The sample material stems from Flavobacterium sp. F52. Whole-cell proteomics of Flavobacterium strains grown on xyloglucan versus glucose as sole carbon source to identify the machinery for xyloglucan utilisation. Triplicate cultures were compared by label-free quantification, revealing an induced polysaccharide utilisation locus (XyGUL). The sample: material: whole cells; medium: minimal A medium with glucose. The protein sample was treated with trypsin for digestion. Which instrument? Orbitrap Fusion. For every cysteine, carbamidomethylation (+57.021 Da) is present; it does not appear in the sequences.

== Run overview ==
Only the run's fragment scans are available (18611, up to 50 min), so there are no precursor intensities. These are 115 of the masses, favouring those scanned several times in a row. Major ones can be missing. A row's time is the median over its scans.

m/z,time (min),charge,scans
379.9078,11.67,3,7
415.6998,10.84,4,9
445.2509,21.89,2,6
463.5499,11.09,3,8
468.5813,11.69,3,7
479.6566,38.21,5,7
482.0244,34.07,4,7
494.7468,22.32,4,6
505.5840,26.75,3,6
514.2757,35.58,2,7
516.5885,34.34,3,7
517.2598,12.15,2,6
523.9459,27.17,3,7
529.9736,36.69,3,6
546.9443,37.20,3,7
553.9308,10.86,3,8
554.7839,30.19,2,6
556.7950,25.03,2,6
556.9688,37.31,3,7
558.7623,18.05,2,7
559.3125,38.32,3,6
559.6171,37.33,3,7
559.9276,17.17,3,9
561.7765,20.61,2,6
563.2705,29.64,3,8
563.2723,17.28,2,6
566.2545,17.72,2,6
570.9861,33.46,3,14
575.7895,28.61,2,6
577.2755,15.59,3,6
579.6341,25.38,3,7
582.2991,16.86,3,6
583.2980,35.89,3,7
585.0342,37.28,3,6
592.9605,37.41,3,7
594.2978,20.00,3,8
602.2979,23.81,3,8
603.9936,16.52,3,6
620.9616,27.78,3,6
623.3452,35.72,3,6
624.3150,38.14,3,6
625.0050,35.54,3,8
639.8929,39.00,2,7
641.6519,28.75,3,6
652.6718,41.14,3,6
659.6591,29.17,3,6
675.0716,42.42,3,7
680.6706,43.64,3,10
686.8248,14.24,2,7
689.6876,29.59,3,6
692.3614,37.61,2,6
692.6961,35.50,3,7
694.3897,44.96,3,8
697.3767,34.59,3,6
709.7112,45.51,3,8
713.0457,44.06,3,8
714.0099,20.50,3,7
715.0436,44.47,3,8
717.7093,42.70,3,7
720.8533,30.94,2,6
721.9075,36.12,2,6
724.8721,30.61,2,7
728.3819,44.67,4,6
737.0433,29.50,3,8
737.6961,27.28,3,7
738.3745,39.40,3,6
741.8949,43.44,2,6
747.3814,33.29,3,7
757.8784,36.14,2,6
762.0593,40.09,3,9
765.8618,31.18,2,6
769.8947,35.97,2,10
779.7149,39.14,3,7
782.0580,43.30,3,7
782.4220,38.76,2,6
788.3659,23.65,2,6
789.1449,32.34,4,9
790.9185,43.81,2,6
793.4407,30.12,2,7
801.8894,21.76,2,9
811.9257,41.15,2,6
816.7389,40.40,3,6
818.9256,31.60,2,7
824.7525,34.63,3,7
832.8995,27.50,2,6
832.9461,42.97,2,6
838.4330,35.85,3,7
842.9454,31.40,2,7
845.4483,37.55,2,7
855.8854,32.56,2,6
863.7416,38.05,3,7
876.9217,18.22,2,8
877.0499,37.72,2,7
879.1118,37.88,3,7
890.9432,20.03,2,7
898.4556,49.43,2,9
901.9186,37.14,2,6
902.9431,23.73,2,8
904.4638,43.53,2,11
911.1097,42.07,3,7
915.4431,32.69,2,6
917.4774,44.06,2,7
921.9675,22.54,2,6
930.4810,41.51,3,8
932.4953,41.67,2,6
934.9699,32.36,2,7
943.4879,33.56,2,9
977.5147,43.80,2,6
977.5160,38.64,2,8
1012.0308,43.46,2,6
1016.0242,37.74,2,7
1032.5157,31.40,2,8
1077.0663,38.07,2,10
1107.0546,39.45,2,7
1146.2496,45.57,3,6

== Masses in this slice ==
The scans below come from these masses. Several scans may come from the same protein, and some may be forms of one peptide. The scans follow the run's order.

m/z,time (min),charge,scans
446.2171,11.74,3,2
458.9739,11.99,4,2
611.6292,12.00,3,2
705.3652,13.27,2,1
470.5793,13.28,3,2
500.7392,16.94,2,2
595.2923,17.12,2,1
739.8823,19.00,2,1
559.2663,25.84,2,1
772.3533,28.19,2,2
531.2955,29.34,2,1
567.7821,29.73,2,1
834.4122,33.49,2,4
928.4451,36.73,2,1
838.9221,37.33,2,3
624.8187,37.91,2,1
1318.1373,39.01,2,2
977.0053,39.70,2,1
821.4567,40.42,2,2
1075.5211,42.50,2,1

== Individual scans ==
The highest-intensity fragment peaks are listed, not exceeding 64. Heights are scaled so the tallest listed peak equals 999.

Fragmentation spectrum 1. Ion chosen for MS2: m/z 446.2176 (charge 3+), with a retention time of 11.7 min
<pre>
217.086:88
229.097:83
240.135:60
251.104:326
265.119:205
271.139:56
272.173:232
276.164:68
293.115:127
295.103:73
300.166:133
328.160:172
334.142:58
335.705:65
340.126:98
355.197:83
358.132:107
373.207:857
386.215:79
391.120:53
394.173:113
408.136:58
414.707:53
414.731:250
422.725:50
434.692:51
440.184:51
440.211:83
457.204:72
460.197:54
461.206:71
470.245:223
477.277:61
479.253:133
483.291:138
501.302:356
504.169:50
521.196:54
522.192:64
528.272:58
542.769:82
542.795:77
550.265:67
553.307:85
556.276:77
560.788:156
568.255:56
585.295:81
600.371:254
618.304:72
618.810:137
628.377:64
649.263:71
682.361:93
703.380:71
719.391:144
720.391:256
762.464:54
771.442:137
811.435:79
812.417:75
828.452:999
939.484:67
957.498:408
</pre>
Annotated peaks: {"217.086": "b2", "265.119": "internal-YE-CO", "271.139": "internal-GNV", "293.115": "internal-YE", "328.160": "internal-GGNV", "355.197": "y3-H2O", "373.207": "y3", "386.215": "y7++", "414.731": "y8++", "440.211": "precursor-H2O+++", "470.245": "y9-H2O++", "479.253": "y9++", "483.291": "y4-H2O", "501.302": "y4", "560.788": "y10++", "600.371": "y5", "618.304": "y11++", "771.442": "y7", "811.435": "y8-NH3", "828.452": "y8", "939.484": "y9-H2O", "957.498": "y9"}
Potential peptides:
1. TDYEGGNVKPEK [99%]
From: TonB-dependent receptor (NU08_3757, A0A444VU52, Flavobacterium anhuiense)

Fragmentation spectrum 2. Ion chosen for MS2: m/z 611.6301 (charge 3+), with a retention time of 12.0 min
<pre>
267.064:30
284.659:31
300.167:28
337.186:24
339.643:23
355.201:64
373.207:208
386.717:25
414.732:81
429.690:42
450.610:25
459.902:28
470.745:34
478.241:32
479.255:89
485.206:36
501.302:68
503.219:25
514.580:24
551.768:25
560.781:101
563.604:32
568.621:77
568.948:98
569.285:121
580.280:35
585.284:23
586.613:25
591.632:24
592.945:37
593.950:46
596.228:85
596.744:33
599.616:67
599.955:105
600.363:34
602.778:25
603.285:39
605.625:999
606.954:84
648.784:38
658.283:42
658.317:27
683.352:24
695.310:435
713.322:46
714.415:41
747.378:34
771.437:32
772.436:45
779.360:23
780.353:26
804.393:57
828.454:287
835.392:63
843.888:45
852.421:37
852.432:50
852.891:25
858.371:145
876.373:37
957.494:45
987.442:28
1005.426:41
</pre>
Compared with scan 1, this peptide measures about 496.24 Da heavier. The peaks in common include that scan's y4, y5, y7, y8, y8++, y9, y9++ and y10++. Shifted by that mass: that scan's b2 to 713.322 (b6 here).
Annotated peaks: {"355.201": "y3-H2O", "373.207": "y3", "414.732": "y8++", "429.690": "b7-H2O++", "470.745": "y9-NH3++", "479.255": "y9++", "501.302": "y4", "503.219": "b8++", "560.781": "y10++", "580.280": "b5-H2O", "600.363": "y5", "605.625": "precursor-H2O+++", "658.283": "b12-NH3++", "695.310": "b6-H2O", "713.322": "b6", "714.415": "y6", "771.437": "y7", "779.360": "b14++", "828.454": "y8", "835.392": "b15-NH3++", "843.888": "b15++", "852.421": "y15++", "858.371": "b7-H2O", "876.373": "b7", "957.494": "y9", "1005.426": "b8"}
Potential peptides:
1. EPNRTDYEGGNVKPEK [99%]
From: TonB-dependent receptor (NU08_3757, A0A444VU52, Flavobacterium anhuiense)

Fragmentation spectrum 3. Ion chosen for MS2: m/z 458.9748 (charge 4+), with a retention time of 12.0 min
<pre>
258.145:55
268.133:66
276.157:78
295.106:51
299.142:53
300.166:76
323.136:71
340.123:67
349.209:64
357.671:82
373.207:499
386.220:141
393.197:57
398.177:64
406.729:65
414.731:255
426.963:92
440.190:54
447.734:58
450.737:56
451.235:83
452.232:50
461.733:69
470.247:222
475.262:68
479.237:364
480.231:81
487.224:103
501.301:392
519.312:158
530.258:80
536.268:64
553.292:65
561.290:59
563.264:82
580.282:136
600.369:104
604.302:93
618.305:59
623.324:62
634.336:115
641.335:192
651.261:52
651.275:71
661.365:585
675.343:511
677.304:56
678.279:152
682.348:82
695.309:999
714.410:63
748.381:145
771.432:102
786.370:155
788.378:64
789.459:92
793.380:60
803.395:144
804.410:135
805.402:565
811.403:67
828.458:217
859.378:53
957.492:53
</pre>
The same neutral mass as scan 2, at another charge and at about the same time. The peaks in common include that scan's y3, y4, y5, y6, y7, y8, y8++ and y9.
Annotated peaks: {"258.145": "y2-H2O", "276.157": "y2", "323.136": "b3-H2O", "373.207": "y3", "386.220": "y7++", "414.731": "y8++", "470.247": "y9-H2O++", "479.237": "b4-H2O", "487.224": "internal-NRTD", "501.301": "y4", "536.268": "y14+++", "580.282": "b5-H2O", "600.369": "y5", "618.305": "y11++", "695.309": "b6-H2O", "714.410": "y6", "771.432": "y7", "828.458": "y8", "957.492": "y9"}
Potential peptides:
1. EPNRTDYEGGNVKPEK [99%]
From: TonB-dependent receptor (NU08_3757, A0A444VU52, Flavobacterium anhuiense)
Looks chimeric with: IQAENVSR, 2+, precursor 458.75. Ions: y4 475.262, y5 604.302, y6 675.343, y7 803.395

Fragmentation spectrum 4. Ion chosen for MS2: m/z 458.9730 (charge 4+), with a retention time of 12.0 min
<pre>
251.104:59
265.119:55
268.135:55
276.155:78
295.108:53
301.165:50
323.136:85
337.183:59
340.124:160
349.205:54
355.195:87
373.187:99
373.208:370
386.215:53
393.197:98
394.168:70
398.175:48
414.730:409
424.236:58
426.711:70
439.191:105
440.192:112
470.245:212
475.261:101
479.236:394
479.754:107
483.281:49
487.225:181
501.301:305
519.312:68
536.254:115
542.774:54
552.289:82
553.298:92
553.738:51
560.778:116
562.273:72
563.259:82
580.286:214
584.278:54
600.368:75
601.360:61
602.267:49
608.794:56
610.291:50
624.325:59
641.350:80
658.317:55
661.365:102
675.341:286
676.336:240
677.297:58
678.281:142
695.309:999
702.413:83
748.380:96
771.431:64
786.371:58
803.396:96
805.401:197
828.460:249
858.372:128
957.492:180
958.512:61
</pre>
The same neutral mass as scan 2, at another charge and at about the same time. Recurring here: that scan's y3, y4, y5, y7, y8, y8++, y9 and y10++.
Annotated peaks: {"276.155": "y2", "323.136": "b3-H2O", "355.195": "y3-H2O", "373.208": "y3", "386.215": "y7++", "414.730": "y8++", "426.711": "y15++++", "470.245": "y9-H2O++", "479.236": "b4-H2O", "483.281": "y4-H2O", "487.225": "internal-NRTD", "501.301": "y4", "536.254": "y14+++", "560.778": "y10++", "580.286": "b5-H2O", "584.278": "internal-PNRTD", "600.368": "y5", "695.309": "b6-H2O", "771.431": "y7", "828.460": "y8", "858.372": "b7-H2O", "957.492": "y9"}
Potential peptides:
1. EPNRTDYEGGNVKPEK [99%]
From: TonB-dependent receptor (NU08_3757, A0A444VU52, Flavobacterium anhuiense)

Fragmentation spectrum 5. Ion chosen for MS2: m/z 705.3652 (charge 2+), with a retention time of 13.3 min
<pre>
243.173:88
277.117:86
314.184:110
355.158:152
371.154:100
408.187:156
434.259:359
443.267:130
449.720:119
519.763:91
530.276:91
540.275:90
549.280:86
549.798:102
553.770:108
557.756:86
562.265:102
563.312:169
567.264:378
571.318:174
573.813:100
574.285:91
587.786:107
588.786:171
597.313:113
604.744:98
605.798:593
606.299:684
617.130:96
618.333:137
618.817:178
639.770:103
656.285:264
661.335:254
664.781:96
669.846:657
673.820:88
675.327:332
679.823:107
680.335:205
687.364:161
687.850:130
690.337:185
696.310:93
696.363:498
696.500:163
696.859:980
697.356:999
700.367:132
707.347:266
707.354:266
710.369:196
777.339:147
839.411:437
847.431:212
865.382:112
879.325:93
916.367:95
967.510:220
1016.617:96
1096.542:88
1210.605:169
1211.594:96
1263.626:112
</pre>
Annotated peaks: {"243.173": "y2-NH3", "277.117": "internal-EF", "314.184": "b3", "434.259": "y4", "540.275": "y9-NH3++", "563.312": "y5", "567.264": "b10-NH3++", "571.318": "b5", "605.798": "y10++", "606.299": "y10++ isotope", "661.335": "y11-NH3++", "669.846": "y11++", "696.363": "precursor-H2O++", "696.859": "precursor-NH3++", "697.356": "precursor-NH3++ isotope", "700.367": "b6", "710.369": "y6", "839.411": "y7", "847.431": "b7", "967.510": "y8", "1096.542": "y9", "1210.605": "y10", "1263.626": "b11"}
Potential peptides:
1. AKNEKEFESSLK [99%]

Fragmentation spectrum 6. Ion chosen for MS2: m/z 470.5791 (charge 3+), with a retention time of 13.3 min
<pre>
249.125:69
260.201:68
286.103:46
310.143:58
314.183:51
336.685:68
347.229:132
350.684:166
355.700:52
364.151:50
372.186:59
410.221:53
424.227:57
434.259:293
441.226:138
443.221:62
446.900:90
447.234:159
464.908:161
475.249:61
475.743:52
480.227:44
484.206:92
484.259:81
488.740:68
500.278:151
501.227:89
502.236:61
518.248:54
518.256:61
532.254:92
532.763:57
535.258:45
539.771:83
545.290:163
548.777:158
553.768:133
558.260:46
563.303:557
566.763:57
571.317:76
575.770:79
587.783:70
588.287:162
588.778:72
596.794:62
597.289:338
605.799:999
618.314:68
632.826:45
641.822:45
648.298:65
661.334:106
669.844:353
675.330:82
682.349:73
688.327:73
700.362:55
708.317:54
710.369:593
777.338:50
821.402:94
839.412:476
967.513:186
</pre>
The same neutral mass as scan 5, at another charge and at about the same time. Recurring here: that scan's b6, y4, y5, y6, y7, y8, y10++ and y11++.
Annotated peaks: {"260.201": "y2", "314.183": "b3", "347.229": "y3", "350.684": "b6++", "364.151": "internal-FES", "372.186": "internal-KNE", "434.259": "y4", "443.221": "b4", "446.900": "y11+++", "464.908": "precursor-NH3+++", "475.249": "y8-H2O++", "475.743": "y8-NH3++", "480.227": "b8-NH3++", "484.259": "y8++", "488.740": "b8++", "500.278": "internal-KNEK", "501.227": "internal-NEKE", "532.254": "b9++", "539.771": "y9-H2O++", "545.290": "y5-H2O", "548.777": "y9++", "563.303": "y5", "566.763": "b10-H2O++", "571.317": "b5", "575.770": "b10++", "596.794": "y10-H2O++", "597.289": "y10-NH3++", "605.799": "y10++", "661.334": "y11-NH3++", "669.844": "y11++", "682.349": "b6-H2O", "700.362": "b6", "710.369": "y6", "821.402": "y7-H2O", "839.412": "y7", "967.513": "y8"}
Potential peptides:
1. AKNEKEFESSLK [99%]

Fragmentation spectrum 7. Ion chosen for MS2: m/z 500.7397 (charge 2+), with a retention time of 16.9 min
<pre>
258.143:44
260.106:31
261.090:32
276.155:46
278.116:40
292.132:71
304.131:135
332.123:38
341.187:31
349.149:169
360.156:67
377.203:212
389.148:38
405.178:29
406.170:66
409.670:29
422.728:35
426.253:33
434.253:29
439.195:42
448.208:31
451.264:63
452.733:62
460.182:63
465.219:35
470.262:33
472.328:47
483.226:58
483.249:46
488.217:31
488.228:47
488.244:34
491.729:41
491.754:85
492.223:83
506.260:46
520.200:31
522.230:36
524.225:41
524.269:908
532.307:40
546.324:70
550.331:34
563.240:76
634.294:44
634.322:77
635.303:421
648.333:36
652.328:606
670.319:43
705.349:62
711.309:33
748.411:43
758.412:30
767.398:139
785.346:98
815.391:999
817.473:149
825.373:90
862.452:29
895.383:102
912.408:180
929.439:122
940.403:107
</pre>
Annotated peaks: {"258.143": "y2-H2O", "276.155": "y2", "332.123": "b3-NH3", "349.149": "b3", "377.203": "y3", "406.170": "internal-NYQ", "439.195": "internal-YQF", "460.182": "b4-NH3", "465.219": "y7++", "491.729": "precursor-H2O++", "492.223": "precursor-NH3++", "506.260": "y4-H2O", "524.269": "y4", "634.322": "y5-H2O", "635.303": "y5-NH3", "652.328": "y5", "815.391": "y6", "912.408": "y7-NH3", "929.439": "y7"}
Potential peptides:
1. ANYQFTEK [99%]
From: TonB-dependent receptor (NU08_3757, A0A444VU52, Flavobacterium anhuiense)

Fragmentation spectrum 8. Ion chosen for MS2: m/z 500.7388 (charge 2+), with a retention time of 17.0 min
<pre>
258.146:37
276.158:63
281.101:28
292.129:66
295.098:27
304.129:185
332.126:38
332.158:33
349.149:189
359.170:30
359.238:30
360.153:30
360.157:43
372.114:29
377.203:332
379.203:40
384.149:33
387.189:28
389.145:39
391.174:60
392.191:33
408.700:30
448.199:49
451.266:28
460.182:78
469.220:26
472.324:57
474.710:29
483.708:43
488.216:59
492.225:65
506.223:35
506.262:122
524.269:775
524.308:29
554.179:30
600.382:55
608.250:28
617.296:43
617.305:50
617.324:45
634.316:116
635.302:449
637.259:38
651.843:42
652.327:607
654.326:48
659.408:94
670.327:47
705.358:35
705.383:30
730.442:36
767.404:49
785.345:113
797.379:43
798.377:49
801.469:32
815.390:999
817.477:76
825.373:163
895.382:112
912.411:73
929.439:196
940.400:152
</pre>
Same precursor as scan 7 and at about the same time. Recurring here: scan 7's b3, y3, y4, y5, y6 and y7.
Annotated peaks: {"258.146": "y2-H2O", "292.129": "internal-YQ", "332.126": "b3-NH3", "349.149": "b3", "377.203": "y3", "460.182": "b4-NH3", "492.225": "precursor-NH3++", "506.223": "internal-QFTE", "506.262": "y4-H2O", "524.269": "y4", "634.316": "y5-H2O", "635.302": "y5-NH3", "652.327": "y5", "797.379": "y6-H2O", "815.390": "y6", "912.411": "y7-NH3", "929.439": "y7"}
Potential peptides:
1. ANYQFTEK [99%]
From: TonB-dependent receptor (NU08_3757, A0A444VU52, Flavobacterium anhuiense)

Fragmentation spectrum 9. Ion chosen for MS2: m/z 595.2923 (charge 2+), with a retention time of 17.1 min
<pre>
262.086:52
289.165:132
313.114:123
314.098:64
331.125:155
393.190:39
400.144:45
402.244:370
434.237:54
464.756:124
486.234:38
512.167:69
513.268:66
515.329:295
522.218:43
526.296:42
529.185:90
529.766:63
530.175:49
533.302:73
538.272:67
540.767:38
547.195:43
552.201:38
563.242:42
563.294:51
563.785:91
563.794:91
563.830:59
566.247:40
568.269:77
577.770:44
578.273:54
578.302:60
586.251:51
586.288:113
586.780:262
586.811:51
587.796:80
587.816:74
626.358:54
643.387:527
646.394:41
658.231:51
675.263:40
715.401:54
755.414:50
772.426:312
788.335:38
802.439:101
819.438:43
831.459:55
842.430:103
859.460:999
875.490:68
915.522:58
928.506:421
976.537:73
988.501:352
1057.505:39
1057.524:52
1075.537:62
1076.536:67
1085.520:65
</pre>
Annotated peaks: {"289.165": "y2", "313.114": "b3-H2O", "314.098": "b3-NH3", "331.125": "b3", "400.144": "b4-H2O", "402.244": "y3", "486.234": "y8-NH3++", "515.329": "y4", "529.185": "b5-H2O", "529.766": "y9-NH3++", "530.175": "b5-NH3", "538.272": "y9++", "547.195": "b5", "586.288": "precursor-H2O++", "586.780": "precursor-NH3++", "626.358": "y5-NH3", "643.387": "y5", "658.231": "b6-NH3", "675.263": "b6", "755.414": "y6-NH3", "772.426": "y6", "788.335": "b7", "842.430": "y7-NH3", "859.460": "y7", "988.501": "y8", "1057.524": "y9-H2O", "1075.537": "y9", "1076.536": "y9 isotope"}
Potential peptides:
1. NSESEQILNR [99%]
From: Ribonucleoside-diphosphate reductase, alpha chain (NU08_2077, A0A444VZE1, Flavobacterium anhuiense)

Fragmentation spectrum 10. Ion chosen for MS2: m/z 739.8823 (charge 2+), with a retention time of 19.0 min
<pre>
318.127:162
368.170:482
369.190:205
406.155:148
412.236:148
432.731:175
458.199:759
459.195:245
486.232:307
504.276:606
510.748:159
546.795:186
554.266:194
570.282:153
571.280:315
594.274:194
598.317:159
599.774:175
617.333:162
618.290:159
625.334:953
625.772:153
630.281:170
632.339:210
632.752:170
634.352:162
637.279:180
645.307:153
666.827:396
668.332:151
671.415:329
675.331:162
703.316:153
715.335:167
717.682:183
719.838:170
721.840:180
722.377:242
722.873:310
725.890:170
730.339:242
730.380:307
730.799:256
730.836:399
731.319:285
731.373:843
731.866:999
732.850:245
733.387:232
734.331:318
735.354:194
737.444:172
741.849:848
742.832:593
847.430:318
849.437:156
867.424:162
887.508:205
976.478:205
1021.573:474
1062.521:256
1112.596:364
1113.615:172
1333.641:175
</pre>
Annotated peaks: {"458.199": "b4", "504.276": "y5", "554.266": "b5-NH3", "571.280": "b5", "632.339": "y6", "666.827": "b12++", "731.373": "precursor-NH3++", "847.430": "b7", "1021.573": "y9", "1062.521": "b9"}
Potential peptides:
1. RDADIYIQSGNVK [50%]
2. RDADLYIQSGNVK [50%]
From: 23S rRNA pseudouridine2605 synthase (rluF_1, A0AAC9CY90, Flavobacterium anhuiense)

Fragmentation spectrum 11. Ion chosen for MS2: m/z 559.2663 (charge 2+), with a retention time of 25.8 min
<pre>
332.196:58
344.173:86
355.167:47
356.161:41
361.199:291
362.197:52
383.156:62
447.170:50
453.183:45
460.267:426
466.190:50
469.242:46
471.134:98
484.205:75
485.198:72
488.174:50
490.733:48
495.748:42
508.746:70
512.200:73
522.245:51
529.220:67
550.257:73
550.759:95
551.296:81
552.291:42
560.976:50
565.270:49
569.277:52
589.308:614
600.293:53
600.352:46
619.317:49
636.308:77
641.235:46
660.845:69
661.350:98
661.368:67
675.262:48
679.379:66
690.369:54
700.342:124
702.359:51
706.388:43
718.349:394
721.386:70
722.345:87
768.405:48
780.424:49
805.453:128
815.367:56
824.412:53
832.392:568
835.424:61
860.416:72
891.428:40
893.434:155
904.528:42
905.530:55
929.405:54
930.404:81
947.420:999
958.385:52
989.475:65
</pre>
Annotated peaks: {"344.173": "y2-NH3", "361.199": "y2", "383.156": "b4-NH3", "460.267": "y3", "512.200": "b5-NH3", "522.245": "y8-NH3++", "529.220": "b5", "550.257": "precursor-H2O++", "550.759": "precursor-NH3++", "589.308": "y4", "641.235": "b6-NH3", "700.342": "y5-H2O", "718.349": "y5", "815.367": "y6-NH3", "832.392": "y6", "929.405": "y7-H2O", "930.404": "y7-NH3", "947.420": "y7"}
Potential peptides:
1. GLDNEEVWR [99%]
From: Ribonucleoside-diphosphate reductase, alpha chain (NU08_2077, A0A444VZE1, Flavobacterium anhuiense)

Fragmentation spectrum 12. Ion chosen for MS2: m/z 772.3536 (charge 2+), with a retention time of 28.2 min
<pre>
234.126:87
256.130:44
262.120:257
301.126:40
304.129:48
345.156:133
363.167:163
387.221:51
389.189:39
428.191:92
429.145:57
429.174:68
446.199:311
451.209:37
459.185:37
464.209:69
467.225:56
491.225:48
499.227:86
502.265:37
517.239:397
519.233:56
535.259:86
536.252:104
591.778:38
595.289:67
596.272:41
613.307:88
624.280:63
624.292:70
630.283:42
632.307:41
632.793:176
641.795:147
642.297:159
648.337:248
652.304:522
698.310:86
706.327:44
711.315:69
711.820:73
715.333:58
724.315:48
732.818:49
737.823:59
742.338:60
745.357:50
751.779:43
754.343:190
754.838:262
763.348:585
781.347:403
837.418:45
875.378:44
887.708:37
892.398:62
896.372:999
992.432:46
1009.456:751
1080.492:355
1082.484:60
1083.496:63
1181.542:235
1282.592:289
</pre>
Annotated peaks: {"234.126": "a2", "262.120": "b2", "345.156": "b3-H2O", "363.167": "b3", "387.221": "internal-TTAL", "446.199": "b4-H2O", "464.209": "b4", "467.225": "y3", "517.239": "b5-H2O", "535.259": "b5", "595.289": "y4", "632.793": "y11-H2O++", "641.795": "y11++", "642.297": "y11++ isotope", "648.337": "b6", "652.304": "y5", "706.327": "y12-H2O++", "715.333": "y12++", "745.357": "b7-H2O", "781.347": "y6", "875.378": "b8-NH3", "892.398": "b8", "896.372": "y7", "992.432": "y8-NH3", "1009.456": "y8", "1080.492": "y9", "1181.542": "y10", "1282.592": "y11"}
Potential peptides:
1. NFTTALDEGQEYR [99%]
From: 23S rRNA pseudouridine2605 synthase (rluF_1, A0AAC9CY90, Flavobacterium anhuiense)

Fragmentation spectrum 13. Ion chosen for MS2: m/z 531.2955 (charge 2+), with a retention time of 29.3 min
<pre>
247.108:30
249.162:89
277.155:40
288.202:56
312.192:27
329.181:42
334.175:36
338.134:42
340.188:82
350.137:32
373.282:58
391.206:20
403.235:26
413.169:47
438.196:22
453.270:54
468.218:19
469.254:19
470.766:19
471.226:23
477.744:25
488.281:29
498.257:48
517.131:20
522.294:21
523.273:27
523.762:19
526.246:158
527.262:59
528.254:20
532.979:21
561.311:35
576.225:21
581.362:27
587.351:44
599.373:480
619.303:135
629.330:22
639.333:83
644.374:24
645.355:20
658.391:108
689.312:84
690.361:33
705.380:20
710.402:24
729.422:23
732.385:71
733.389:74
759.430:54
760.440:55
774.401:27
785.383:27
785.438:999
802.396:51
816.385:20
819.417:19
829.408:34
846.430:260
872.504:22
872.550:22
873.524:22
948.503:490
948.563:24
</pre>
Annotated peaks: {"249.162": "a2", "277.155": "b2", "334.175": "b3", "340.188": "internal-PEL", "373.282": "y3", "413.169": "internal-GEPE", "453.270": "internal-PELL", "522.294": "precursor-H2O++", "581.362": "y5-H2O", "599.373": "y5", "689.312": "b6", "710.402": "y6-H2O", "774.401": "a7", "785.438": "y7", "802.396": "b7", "948.503": "y8"}
Potential peptides:
1. IYGEPELLK [99%]
From: Ribonucleoside-diphosphate reductase, alpha chain (NU08_2077, A0A444VZE1, Flavobacterium anhuiense)
Looks chimeric with: STLTAVIEAR, 2+, precursor 530.80. Ions: y4 488.281, y5 587.351, y6 658.391, y7 759.430

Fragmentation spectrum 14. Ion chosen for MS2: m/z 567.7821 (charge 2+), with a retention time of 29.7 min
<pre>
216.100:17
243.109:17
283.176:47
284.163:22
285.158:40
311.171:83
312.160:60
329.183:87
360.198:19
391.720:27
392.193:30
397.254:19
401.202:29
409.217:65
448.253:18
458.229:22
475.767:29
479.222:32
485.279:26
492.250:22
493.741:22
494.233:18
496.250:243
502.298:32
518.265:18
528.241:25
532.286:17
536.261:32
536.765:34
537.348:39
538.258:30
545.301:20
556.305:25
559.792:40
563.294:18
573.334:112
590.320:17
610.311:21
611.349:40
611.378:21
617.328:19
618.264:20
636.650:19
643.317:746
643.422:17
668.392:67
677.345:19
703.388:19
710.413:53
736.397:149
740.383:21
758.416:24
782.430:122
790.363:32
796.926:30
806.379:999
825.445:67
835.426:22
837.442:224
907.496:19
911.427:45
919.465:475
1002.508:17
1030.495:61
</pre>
Annotated peaks: {"216.100": "b2", "311.171": "b3-H2O", "312.160": "b3-NH3", "329.183": "b3", "392.193": "y3-NH3", "409.217": "y3", "479.222": "y4-NH3", "492.250": "b4", "496.250": "y4", "643.317": "y5", "806.379": "y6", "919.465": "y7", "1002.508": "y8-H2O"}
Potential peptides:
1. NTLYFSYAR [99%]
From: TonB-dependent receptor (NU08_3757, A0A444VU52, Flavobacterium anhuiense)

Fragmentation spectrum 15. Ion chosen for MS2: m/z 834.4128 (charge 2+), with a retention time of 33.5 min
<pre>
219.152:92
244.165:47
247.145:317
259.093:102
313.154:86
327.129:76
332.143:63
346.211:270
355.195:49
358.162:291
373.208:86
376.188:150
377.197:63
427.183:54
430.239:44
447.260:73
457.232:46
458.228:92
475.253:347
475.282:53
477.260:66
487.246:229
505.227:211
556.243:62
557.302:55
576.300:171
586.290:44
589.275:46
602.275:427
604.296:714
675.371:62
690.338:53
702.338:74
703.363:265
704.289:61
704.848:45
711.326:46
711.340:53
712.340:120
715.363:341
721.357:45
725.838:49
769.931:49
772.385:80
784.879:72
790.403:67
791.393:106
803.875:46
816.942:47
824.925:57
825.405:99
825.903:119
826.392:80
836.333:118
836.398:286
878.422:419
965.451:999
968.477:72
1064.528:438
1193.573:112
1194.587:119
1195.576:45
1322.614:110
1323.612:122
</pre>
Annotated peaks: {"219.152": "a2", "244.165": "y2", "247.145": "b2", "259.093": "internal-EE", "346.211": "b3", "355.195": "y3-H2O", "358.162": "internal-VEE", "373.208": "y3", "376.188": "internal-FVE", "447.260": "a4", "475.253": "b4", "487.246": "y4", "505.227": "internal-FVEE", "576.300": "a5", "586.290": "b5-H2O", "602.275": "y5", "604.296": "b5", "675.371": "a6", "702.338": "y12-H2O++", "703.363": "b6", "711.340": "y12++", "715.363": "y6", "772.385": "b7-H2O", "784.879": "y13++", "790.403": "b7", "825.405": "precursor-H2O++", "825.903": "precursor-NH3++", "878.422": "y7", "965.451": "y8", "1064.528": "y9", "1193.573": "y10", "1322.614": "y11", "1323.612": "y11 isotope"}
Potential peptides:
1. VFVEEVSYIDNEPK [99%]
From: 23S rRNA pseudouridine2605 synthase (rluF_1, A0AAC9CY90, Flavobacterium anhuiense)

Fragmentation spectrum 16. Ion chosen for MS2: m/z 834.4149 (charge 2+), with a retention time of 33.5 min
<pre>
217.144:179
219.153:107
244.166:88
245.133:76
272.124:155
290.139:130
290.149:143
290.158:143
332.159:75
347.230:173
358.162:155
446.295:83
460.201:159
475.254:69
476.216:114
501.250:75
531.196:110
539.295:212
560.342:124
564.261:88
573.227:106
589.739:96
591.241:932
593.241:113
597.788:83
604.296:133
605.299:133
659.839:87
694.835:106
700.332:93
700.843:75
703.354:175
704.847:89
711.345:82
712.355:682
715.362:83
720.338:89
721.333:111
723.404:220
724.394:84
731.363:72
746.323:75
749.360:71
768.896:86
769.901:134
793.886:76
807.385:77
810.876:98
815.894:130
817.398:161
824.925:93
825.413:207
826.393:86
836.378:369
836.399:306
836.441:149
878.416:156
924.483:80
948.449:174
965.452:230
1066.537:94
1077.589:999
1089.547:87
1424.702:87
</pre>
The same precursor as scan 15 and at about the same time. Recurring here: that scan's b4, b5, b6, y2, y6, y7, y8 and y12++.
Annotated peaks: {"219.153": "a2", "244.166": "y2", "475.254": "b4", "604.296": "b5", "703.354": "b6", "711.345": "y12++", "715.362": "y6", "825.413": "precursor-H2O++", "878.416": "y7", "948.449": "y8-NH3", "965.452": "y8", "1066.537": "b9"}
Potential peptides:
1. VFVEEVSYIDNEPK [90%]
From: 23S rRNA pseudouridine2605 synthase (rluF_1, A0AAC9CY90, Flavobacterium anhuiense)

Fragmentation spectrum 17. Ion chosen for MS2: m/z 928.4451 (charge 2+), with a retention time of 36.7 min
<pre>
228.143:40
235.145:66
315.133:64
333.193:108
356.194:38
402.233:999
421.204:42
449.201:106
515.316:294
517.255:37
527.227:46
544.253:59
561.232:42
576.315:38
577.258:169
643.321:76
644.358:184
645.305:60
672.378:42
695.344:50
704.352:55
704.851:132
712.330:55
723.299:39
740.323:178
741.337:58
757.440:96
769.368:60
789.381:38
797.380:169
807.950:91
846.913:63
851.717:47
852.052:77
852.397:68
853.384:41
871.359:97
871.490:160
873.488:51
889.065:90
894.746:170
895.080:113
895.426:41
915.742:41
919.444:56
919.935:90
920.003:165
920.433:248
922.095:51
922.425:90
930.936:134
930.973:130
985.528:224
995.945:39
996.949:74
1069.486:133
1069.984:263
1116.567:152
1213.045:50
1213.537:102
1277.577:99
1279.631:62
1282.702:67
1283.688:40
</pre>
Annotated peaks: {"235.145": "a2", "402.233": "y4", "421.204": "a4", "449.201": "b4", "515.316": "y5", "577.258": "b5", "644.358": "y6", "695.344": "y12-H2O++", "704.352": "y12++", "712.330": "a6", "723.299": "b6-NH3", "740.323": "b6", "757.440": "y7", "797.380": "y14++", "846.913": "y15++", "871.359": "b7", "871.490": "y8", "919.444": "precursor-H2O++", "919.935": "precursor-NH3++", "985.528": "y9", "1116.567": "y10", "1279.631": "y11"}
Potential peptides:
1. YVGEQYMNNIELP[+15.9949]AAK [99%]
From: TonB-dependent receptor (NU08_3757, A0A444VU52, Flavobacterium anhuiense)

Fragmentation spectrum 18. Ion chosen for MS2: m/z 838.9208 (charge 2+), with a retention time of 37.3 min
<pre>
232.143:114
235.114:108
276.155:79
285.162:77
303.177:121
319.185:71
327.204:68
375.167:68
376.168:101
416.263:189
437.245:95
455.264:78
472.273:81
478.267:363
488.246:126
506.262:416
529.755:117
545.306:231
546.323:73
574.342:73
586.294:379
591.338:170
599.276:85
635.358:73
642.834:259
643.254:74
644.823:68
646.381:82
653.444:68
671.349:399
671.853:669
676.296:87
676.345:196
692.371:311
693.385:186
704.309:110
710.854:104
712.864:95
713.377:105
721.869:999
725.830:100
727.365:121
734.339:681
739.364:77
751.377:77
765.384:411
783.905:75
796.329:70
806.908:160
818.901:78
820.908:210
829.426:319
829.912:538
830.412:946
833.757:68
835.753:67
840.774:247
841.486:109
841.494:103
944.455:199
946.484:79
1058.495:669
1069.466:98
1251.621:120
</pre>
Annotated peaks: {"232.143": "y2", "303.177": "y3", "375.167": "b4-H2O", "416.263": "y4", "478.267": "a5", "488.246": "b5-H2O", "506.262": "b5", "529.755": "y9++", "545.306": "y5", "586.294": "y10++", "642.834": "y11++", "671.349": "y12++", "692.371": "y6", "712.864": "y13-H2O++", "721.869": "y13++", "765.384": "y14++", "829.426": "y7", "829.912": "precursor-H2O++", "830.412": "precursor-NH3++", "944.455": "y8", "1058.495": "y9"}
Potential peptides:
1. FSTGLLNDHFEIAGR [50%]
2. FSTGLLNDHFELAGR [50%]
From: TonB-dependent receptor (NU08_3757, A0A444VU52, Flavobacterium anhuiense)

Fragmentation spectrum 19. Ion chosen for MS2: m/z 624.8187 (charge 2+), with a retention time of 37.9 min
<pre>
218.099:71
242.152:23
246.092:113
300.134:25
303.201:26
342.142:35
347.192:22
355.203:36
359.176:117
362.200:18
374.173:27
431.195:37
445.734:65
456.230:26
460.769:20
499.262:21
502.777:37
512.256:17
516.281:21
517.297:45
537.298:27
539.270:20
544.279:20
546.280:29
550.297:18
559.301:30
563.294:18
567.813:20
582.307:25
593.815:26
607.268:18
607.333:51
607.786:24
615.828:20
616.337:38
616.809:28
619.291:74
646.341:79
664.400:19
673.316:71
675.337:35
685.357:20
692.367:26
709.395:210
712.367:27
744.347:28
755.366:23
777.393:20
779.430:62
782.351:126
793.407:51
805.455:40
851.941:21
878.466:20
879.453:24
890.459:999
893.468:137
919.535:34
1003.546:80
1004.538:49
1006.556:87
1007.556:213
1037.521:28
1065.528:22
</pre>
Annotated peaks: {"218.099": "a2", "246.092": "b2", "342.142": "b3-NH3", "347.192": "y3", "359.176": "b3", "374.173": "internal-PFE", "431.195": "internal-PFEG", "445.734": "y8++", "456.230": "b4", "517.297": "y5", "544.279": "internal-PFEGL", "646.341": "y6", "673.316": "internal-PFEGLE", "793.407": "y7", "890.459": "y8", "1003.546": "y9"}
Potential peptides:
1. NMIPFEGLEAK [99%]
From: a variant or close relative of Ribonucleoside-diphosphate reductase, alpha chain (NU08_2077, A0A444VZE1, Flavobacterium anhuiense)

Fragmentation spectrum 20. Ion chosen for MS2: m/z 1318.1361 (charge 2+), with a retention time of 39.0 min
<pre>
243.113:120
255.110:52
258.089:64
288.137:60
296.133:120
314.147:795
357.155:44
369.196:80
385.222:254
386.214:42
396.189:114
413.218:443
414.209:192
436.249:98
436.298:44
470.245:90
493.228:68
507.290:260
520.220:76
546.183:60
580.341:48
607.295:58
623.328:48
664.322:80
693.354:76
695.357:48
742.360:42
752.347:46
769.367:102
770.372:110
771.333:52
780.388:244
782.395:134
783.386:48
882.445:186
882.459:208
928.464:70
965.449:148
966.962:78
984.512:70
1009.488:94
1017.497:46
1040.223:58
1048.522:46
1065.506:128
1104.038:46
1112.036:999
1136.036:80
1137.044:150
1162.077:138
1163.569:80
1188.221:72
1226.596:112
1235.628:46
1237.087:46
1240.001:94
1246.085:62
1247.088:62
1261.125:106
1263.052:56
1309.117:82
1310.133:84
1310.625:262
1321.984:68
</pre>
Annotated peaks: {"243.113": "b3", "258.089": "internal-PC", "296.133": "b4-H2O", "314.147": "b4", "385.222": "a5", "396.189": "b5-NH3", "413.218": "b5", "436.249": "y4", "470.245": "internal-PCVL", "507.290": "y5", "693.354": "y7", "752.347": "b8-NH3", "769.367": "b8", "780.388": "y8", "882.445": "b9", "928.464": "b18++", "1112.036": "y21++", "1136.036": "b23++", "1163.569": "y11", "1261.125": "y25++", "1309.117": "precursor-H2O++"}
Potential peptides:
1. NAGAVPCVLYGGNQAVHFSADAAAFK [90%]

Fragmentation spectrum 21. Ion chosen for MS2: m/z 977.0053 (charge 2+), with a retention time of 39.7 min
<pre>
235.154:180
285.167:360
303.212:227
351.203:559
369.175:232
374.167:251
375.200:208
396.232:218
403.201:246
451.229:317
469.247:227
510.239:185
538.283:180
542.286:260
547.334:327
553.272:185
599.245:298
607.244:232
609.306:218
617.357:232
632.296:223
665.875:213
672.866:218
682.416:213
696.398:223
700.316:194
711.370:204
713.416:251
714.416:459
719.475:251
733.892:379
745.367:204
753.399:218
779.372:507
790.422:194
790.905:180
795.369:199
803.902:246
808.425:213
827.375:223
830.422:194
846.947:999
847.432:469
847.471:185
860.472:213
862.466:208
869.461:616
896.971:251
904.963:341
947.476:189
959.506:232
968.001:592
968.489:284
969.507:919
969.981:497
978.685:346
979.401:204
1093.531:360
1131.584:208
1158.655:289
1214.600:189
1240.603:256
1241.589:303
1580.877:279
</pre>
Annotated peaks: {"303.212": "y2", "374.167": "b4", "469.247": "b5-H2O", "547.334": "y4", "696.398": "b7-NH3", "713.416": "b7", "733.892": "y12++", "790.422": "y13++", "860.472": "b8", "869.461": "y15++", "968.001": "precursor-H2O++", "968.489": "precursor-NH3++", "1093.531": "y9", "1240.603": "y10"}
Potential peptides:
1. NTTGLLLFTNDTDMIRK [90%]
From: 23S rRNA pseudouridine2605 synthase (rluF_1, A0AAC9CY90, Flavobacterium anhuiense)

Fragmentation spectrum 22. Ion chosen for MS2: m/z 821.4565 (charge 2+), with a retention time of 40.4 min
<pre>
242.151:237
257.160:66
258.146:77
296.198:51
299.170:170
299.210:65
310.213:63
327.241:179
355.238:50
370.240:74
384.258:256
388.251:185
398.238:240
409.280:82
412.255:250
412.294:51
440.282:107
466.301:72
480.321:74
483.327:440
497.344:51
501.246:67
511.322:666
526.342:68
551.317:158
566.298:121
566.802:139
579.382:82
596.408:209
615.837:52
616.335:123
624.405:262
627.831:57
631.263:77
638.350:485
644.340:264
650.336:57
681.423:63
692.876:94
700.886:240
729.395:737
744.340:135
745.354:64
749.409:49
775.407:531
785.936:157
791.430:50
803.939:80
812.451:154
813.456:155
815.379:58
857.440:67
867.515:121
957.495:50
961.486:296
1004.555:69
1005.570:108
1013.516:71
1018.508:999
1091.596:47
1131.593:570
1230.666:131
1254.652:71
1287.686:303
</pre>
Annotated peaks: {"242.151": "b3", "257.160": "y2-H2O", "258.146": "y2-NH3", "327.241": "a4", "355.238": "b4", "384.258": "a5", "388.251": "y3", "412.255": "b5", "483.327": "a6", "501.246": "y8-NH3++", "511.322": "b6", "551.317": "y4", "566.298": "y9++", "566.802": "y9++ isotope", "596.408": "a7", "615.837": "y10++", "624.405": "b7", "627.831": "b12++", "638.350": "y5", "644.340": "y11++", "681.423": "b8", "700.886": "y12++", "729.395": "y13++", "775.407": "y6", "785.936": "y14++", "812.451": "precursor-H2O++", "867.515": "b9", "961.486": "y7", "1004.555": "b10", "1018.508": "y8", "1091.596": "b11", "1131.593": "y9", "1230.666": "y10", "1254.652": "b12", "1287.686": "y11"}
Potential peptides:
1. ALGLGVLGWHSYLQK [99%]
From: Ribonucleoside-diphosphate reductase, alpha chain (NU08_2077, A0A444VZE1, Flavobacterium anhuiense)

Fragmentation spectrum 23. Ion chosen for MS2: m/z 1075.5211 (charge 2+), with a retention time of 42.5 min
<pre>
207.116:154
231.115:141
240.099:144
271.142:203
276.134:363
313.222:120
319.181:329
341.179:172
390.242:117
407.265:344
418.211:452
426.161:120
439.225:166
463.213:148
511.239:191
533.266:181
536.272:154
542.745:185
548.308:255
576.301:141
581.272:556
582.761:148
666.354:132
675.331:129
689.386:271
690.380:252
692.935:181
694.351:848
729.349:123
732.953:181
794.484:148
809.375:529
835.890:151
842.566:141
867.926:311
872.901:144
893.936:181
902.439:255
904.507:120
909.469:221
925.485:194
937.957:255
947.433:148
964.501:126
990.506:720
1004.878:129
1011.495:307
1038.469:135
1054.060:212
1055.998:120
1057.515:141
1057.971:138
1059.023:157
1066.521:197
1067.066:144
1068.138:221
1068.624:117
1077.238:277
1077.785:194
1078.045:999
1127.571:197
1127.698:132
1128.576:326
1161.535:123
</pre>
Annotated peaks: {"276.134": "b3", "390.242": "y3-NH3", "407.265": "y3", "418.211": "b5", "581.272": "b6", "694.351": "b7", "809.375": "b8", "893.936": "y15-NH3++", "902.439": "y15++", "937.957": "y16++", "990.506": "y8", "1011.495": "y17++", "1066.521": "precursor-H2O++", "1127.571": "y9"}
Potential peptides:
1. GAFAAYLDVDHPDIEEFLK [99%]
From: Ribonucleoside-diphosphate reductase, alpha chain (NU08_2077, A0A444VZE1, Flavobacterium anhuiense)

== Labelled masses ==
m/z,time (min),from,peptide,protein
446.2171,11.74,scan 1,TDYEGGNVKPEK,TonB-dependent receptor (A0A444VU52)
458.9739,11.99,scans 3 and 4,EPNRTDYEGGNVKPEK,TonB-dependent receptor (A0A444VU52)
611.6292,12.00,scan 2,EPNRTDYEGGNVKPEK,TonB-dependent receptor (A0A444VU52)
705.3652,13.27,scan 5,AKNEKEFESSLK,-
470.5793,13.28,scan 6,AKNEKEFESSLK,-
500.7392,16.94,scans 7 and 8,ANYQFTEK,TonB-dependent receptor (A0A444VU52)
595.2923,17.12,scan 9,NSESEQILNR,"Ribonucleoside-diphosphate reductase, alpha chain (A0A444VZE1)"
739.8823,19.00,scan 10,RDADIYIQSGNVK (I or L uncertain),23S rRNA pseudouridine2605 synthase (A0AAC9CY90)
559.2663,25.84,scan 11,GLDNEEVWR,"Ribonucleoside-diphosphate reductase, alpha chain (A0A444VZE1)"
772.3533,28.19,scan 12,NFTTALDEGQEYR,23S rRNA pseudouridine2605 synthase (A0AAC9CY90)
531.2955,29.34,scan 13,IYGEPELLK,"Ribonucleoside-diphosphate reductase, alpha chain (A0A444VZE1)"
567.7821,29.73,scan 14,NTLYFSYAR,TonB-dependent receptor (A0A444VU52)
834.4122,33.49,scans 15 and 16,VFVEEVSYIDNEPK,23S rRNA pseudouridine2605 synthase (A0AAC9CY90)
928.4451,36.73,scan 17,YVGEQYMNNIELP[+15.9949]AAK,TonB-dependent receptor (A0A444VU52)
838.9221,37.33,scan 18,FSTGLLNDHFEIAGR (I or L uncertain),TonB-dependent receptor (A0A444VU52)
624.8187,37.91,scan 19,NMIPFEGLEAK,"a variant or close relative of Ribonucleoside-diphosphate reductase, alpha chain (A0A444VZE1)"
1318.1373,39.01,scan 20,NAGAVPCVLYGGNQAVHFSADAAAFK,-
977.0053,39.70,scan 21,NTTGLLLFTNDTDMIRK,23S rRNA pseudouridine2605 synthase (A0AAC9CY90)
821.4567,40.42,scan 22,ALGLGVLGWHSYLQK,"Ribonucleoside-diphosphate reductase, alpha chain (A0A444VZE1)"
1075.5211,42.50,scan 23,GAFAAYLDVDHPDIEEFLK,"Ribonucleoside-diphosphate reductase, alpha chain (A0A444VZE1)"

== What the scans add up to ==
- Scans 1, 2, 3, 4, 7, 8, 14, 17 and 18: 6 peptides of TonB-dependent receptor (NU08_3757, A0A444VU52, Flavobacterium anhuiense). These scans cover residues 205-219, 435-442, 487-495, 499-514 and 637-652 of its 719 residues.
- Scans 9, 11, 13, 19, 22 and 23: 6 peptides of Ribonucleoside-diphosphate reductase, alpha chain (NU08_2077, A0A444VZE1, Flavobacterium anhuiense) or of its close relatives.
- Scans 10, 12, 15, 16 and 21: 4 peptides of 23S rRNA pseudouridine2605 synthase (rluF_1, A0AAC9CY90, Flavobacterium anhuiense). These scans cover residues 85-97, 138-150, 173-189 and 228-241 of its 302 residues.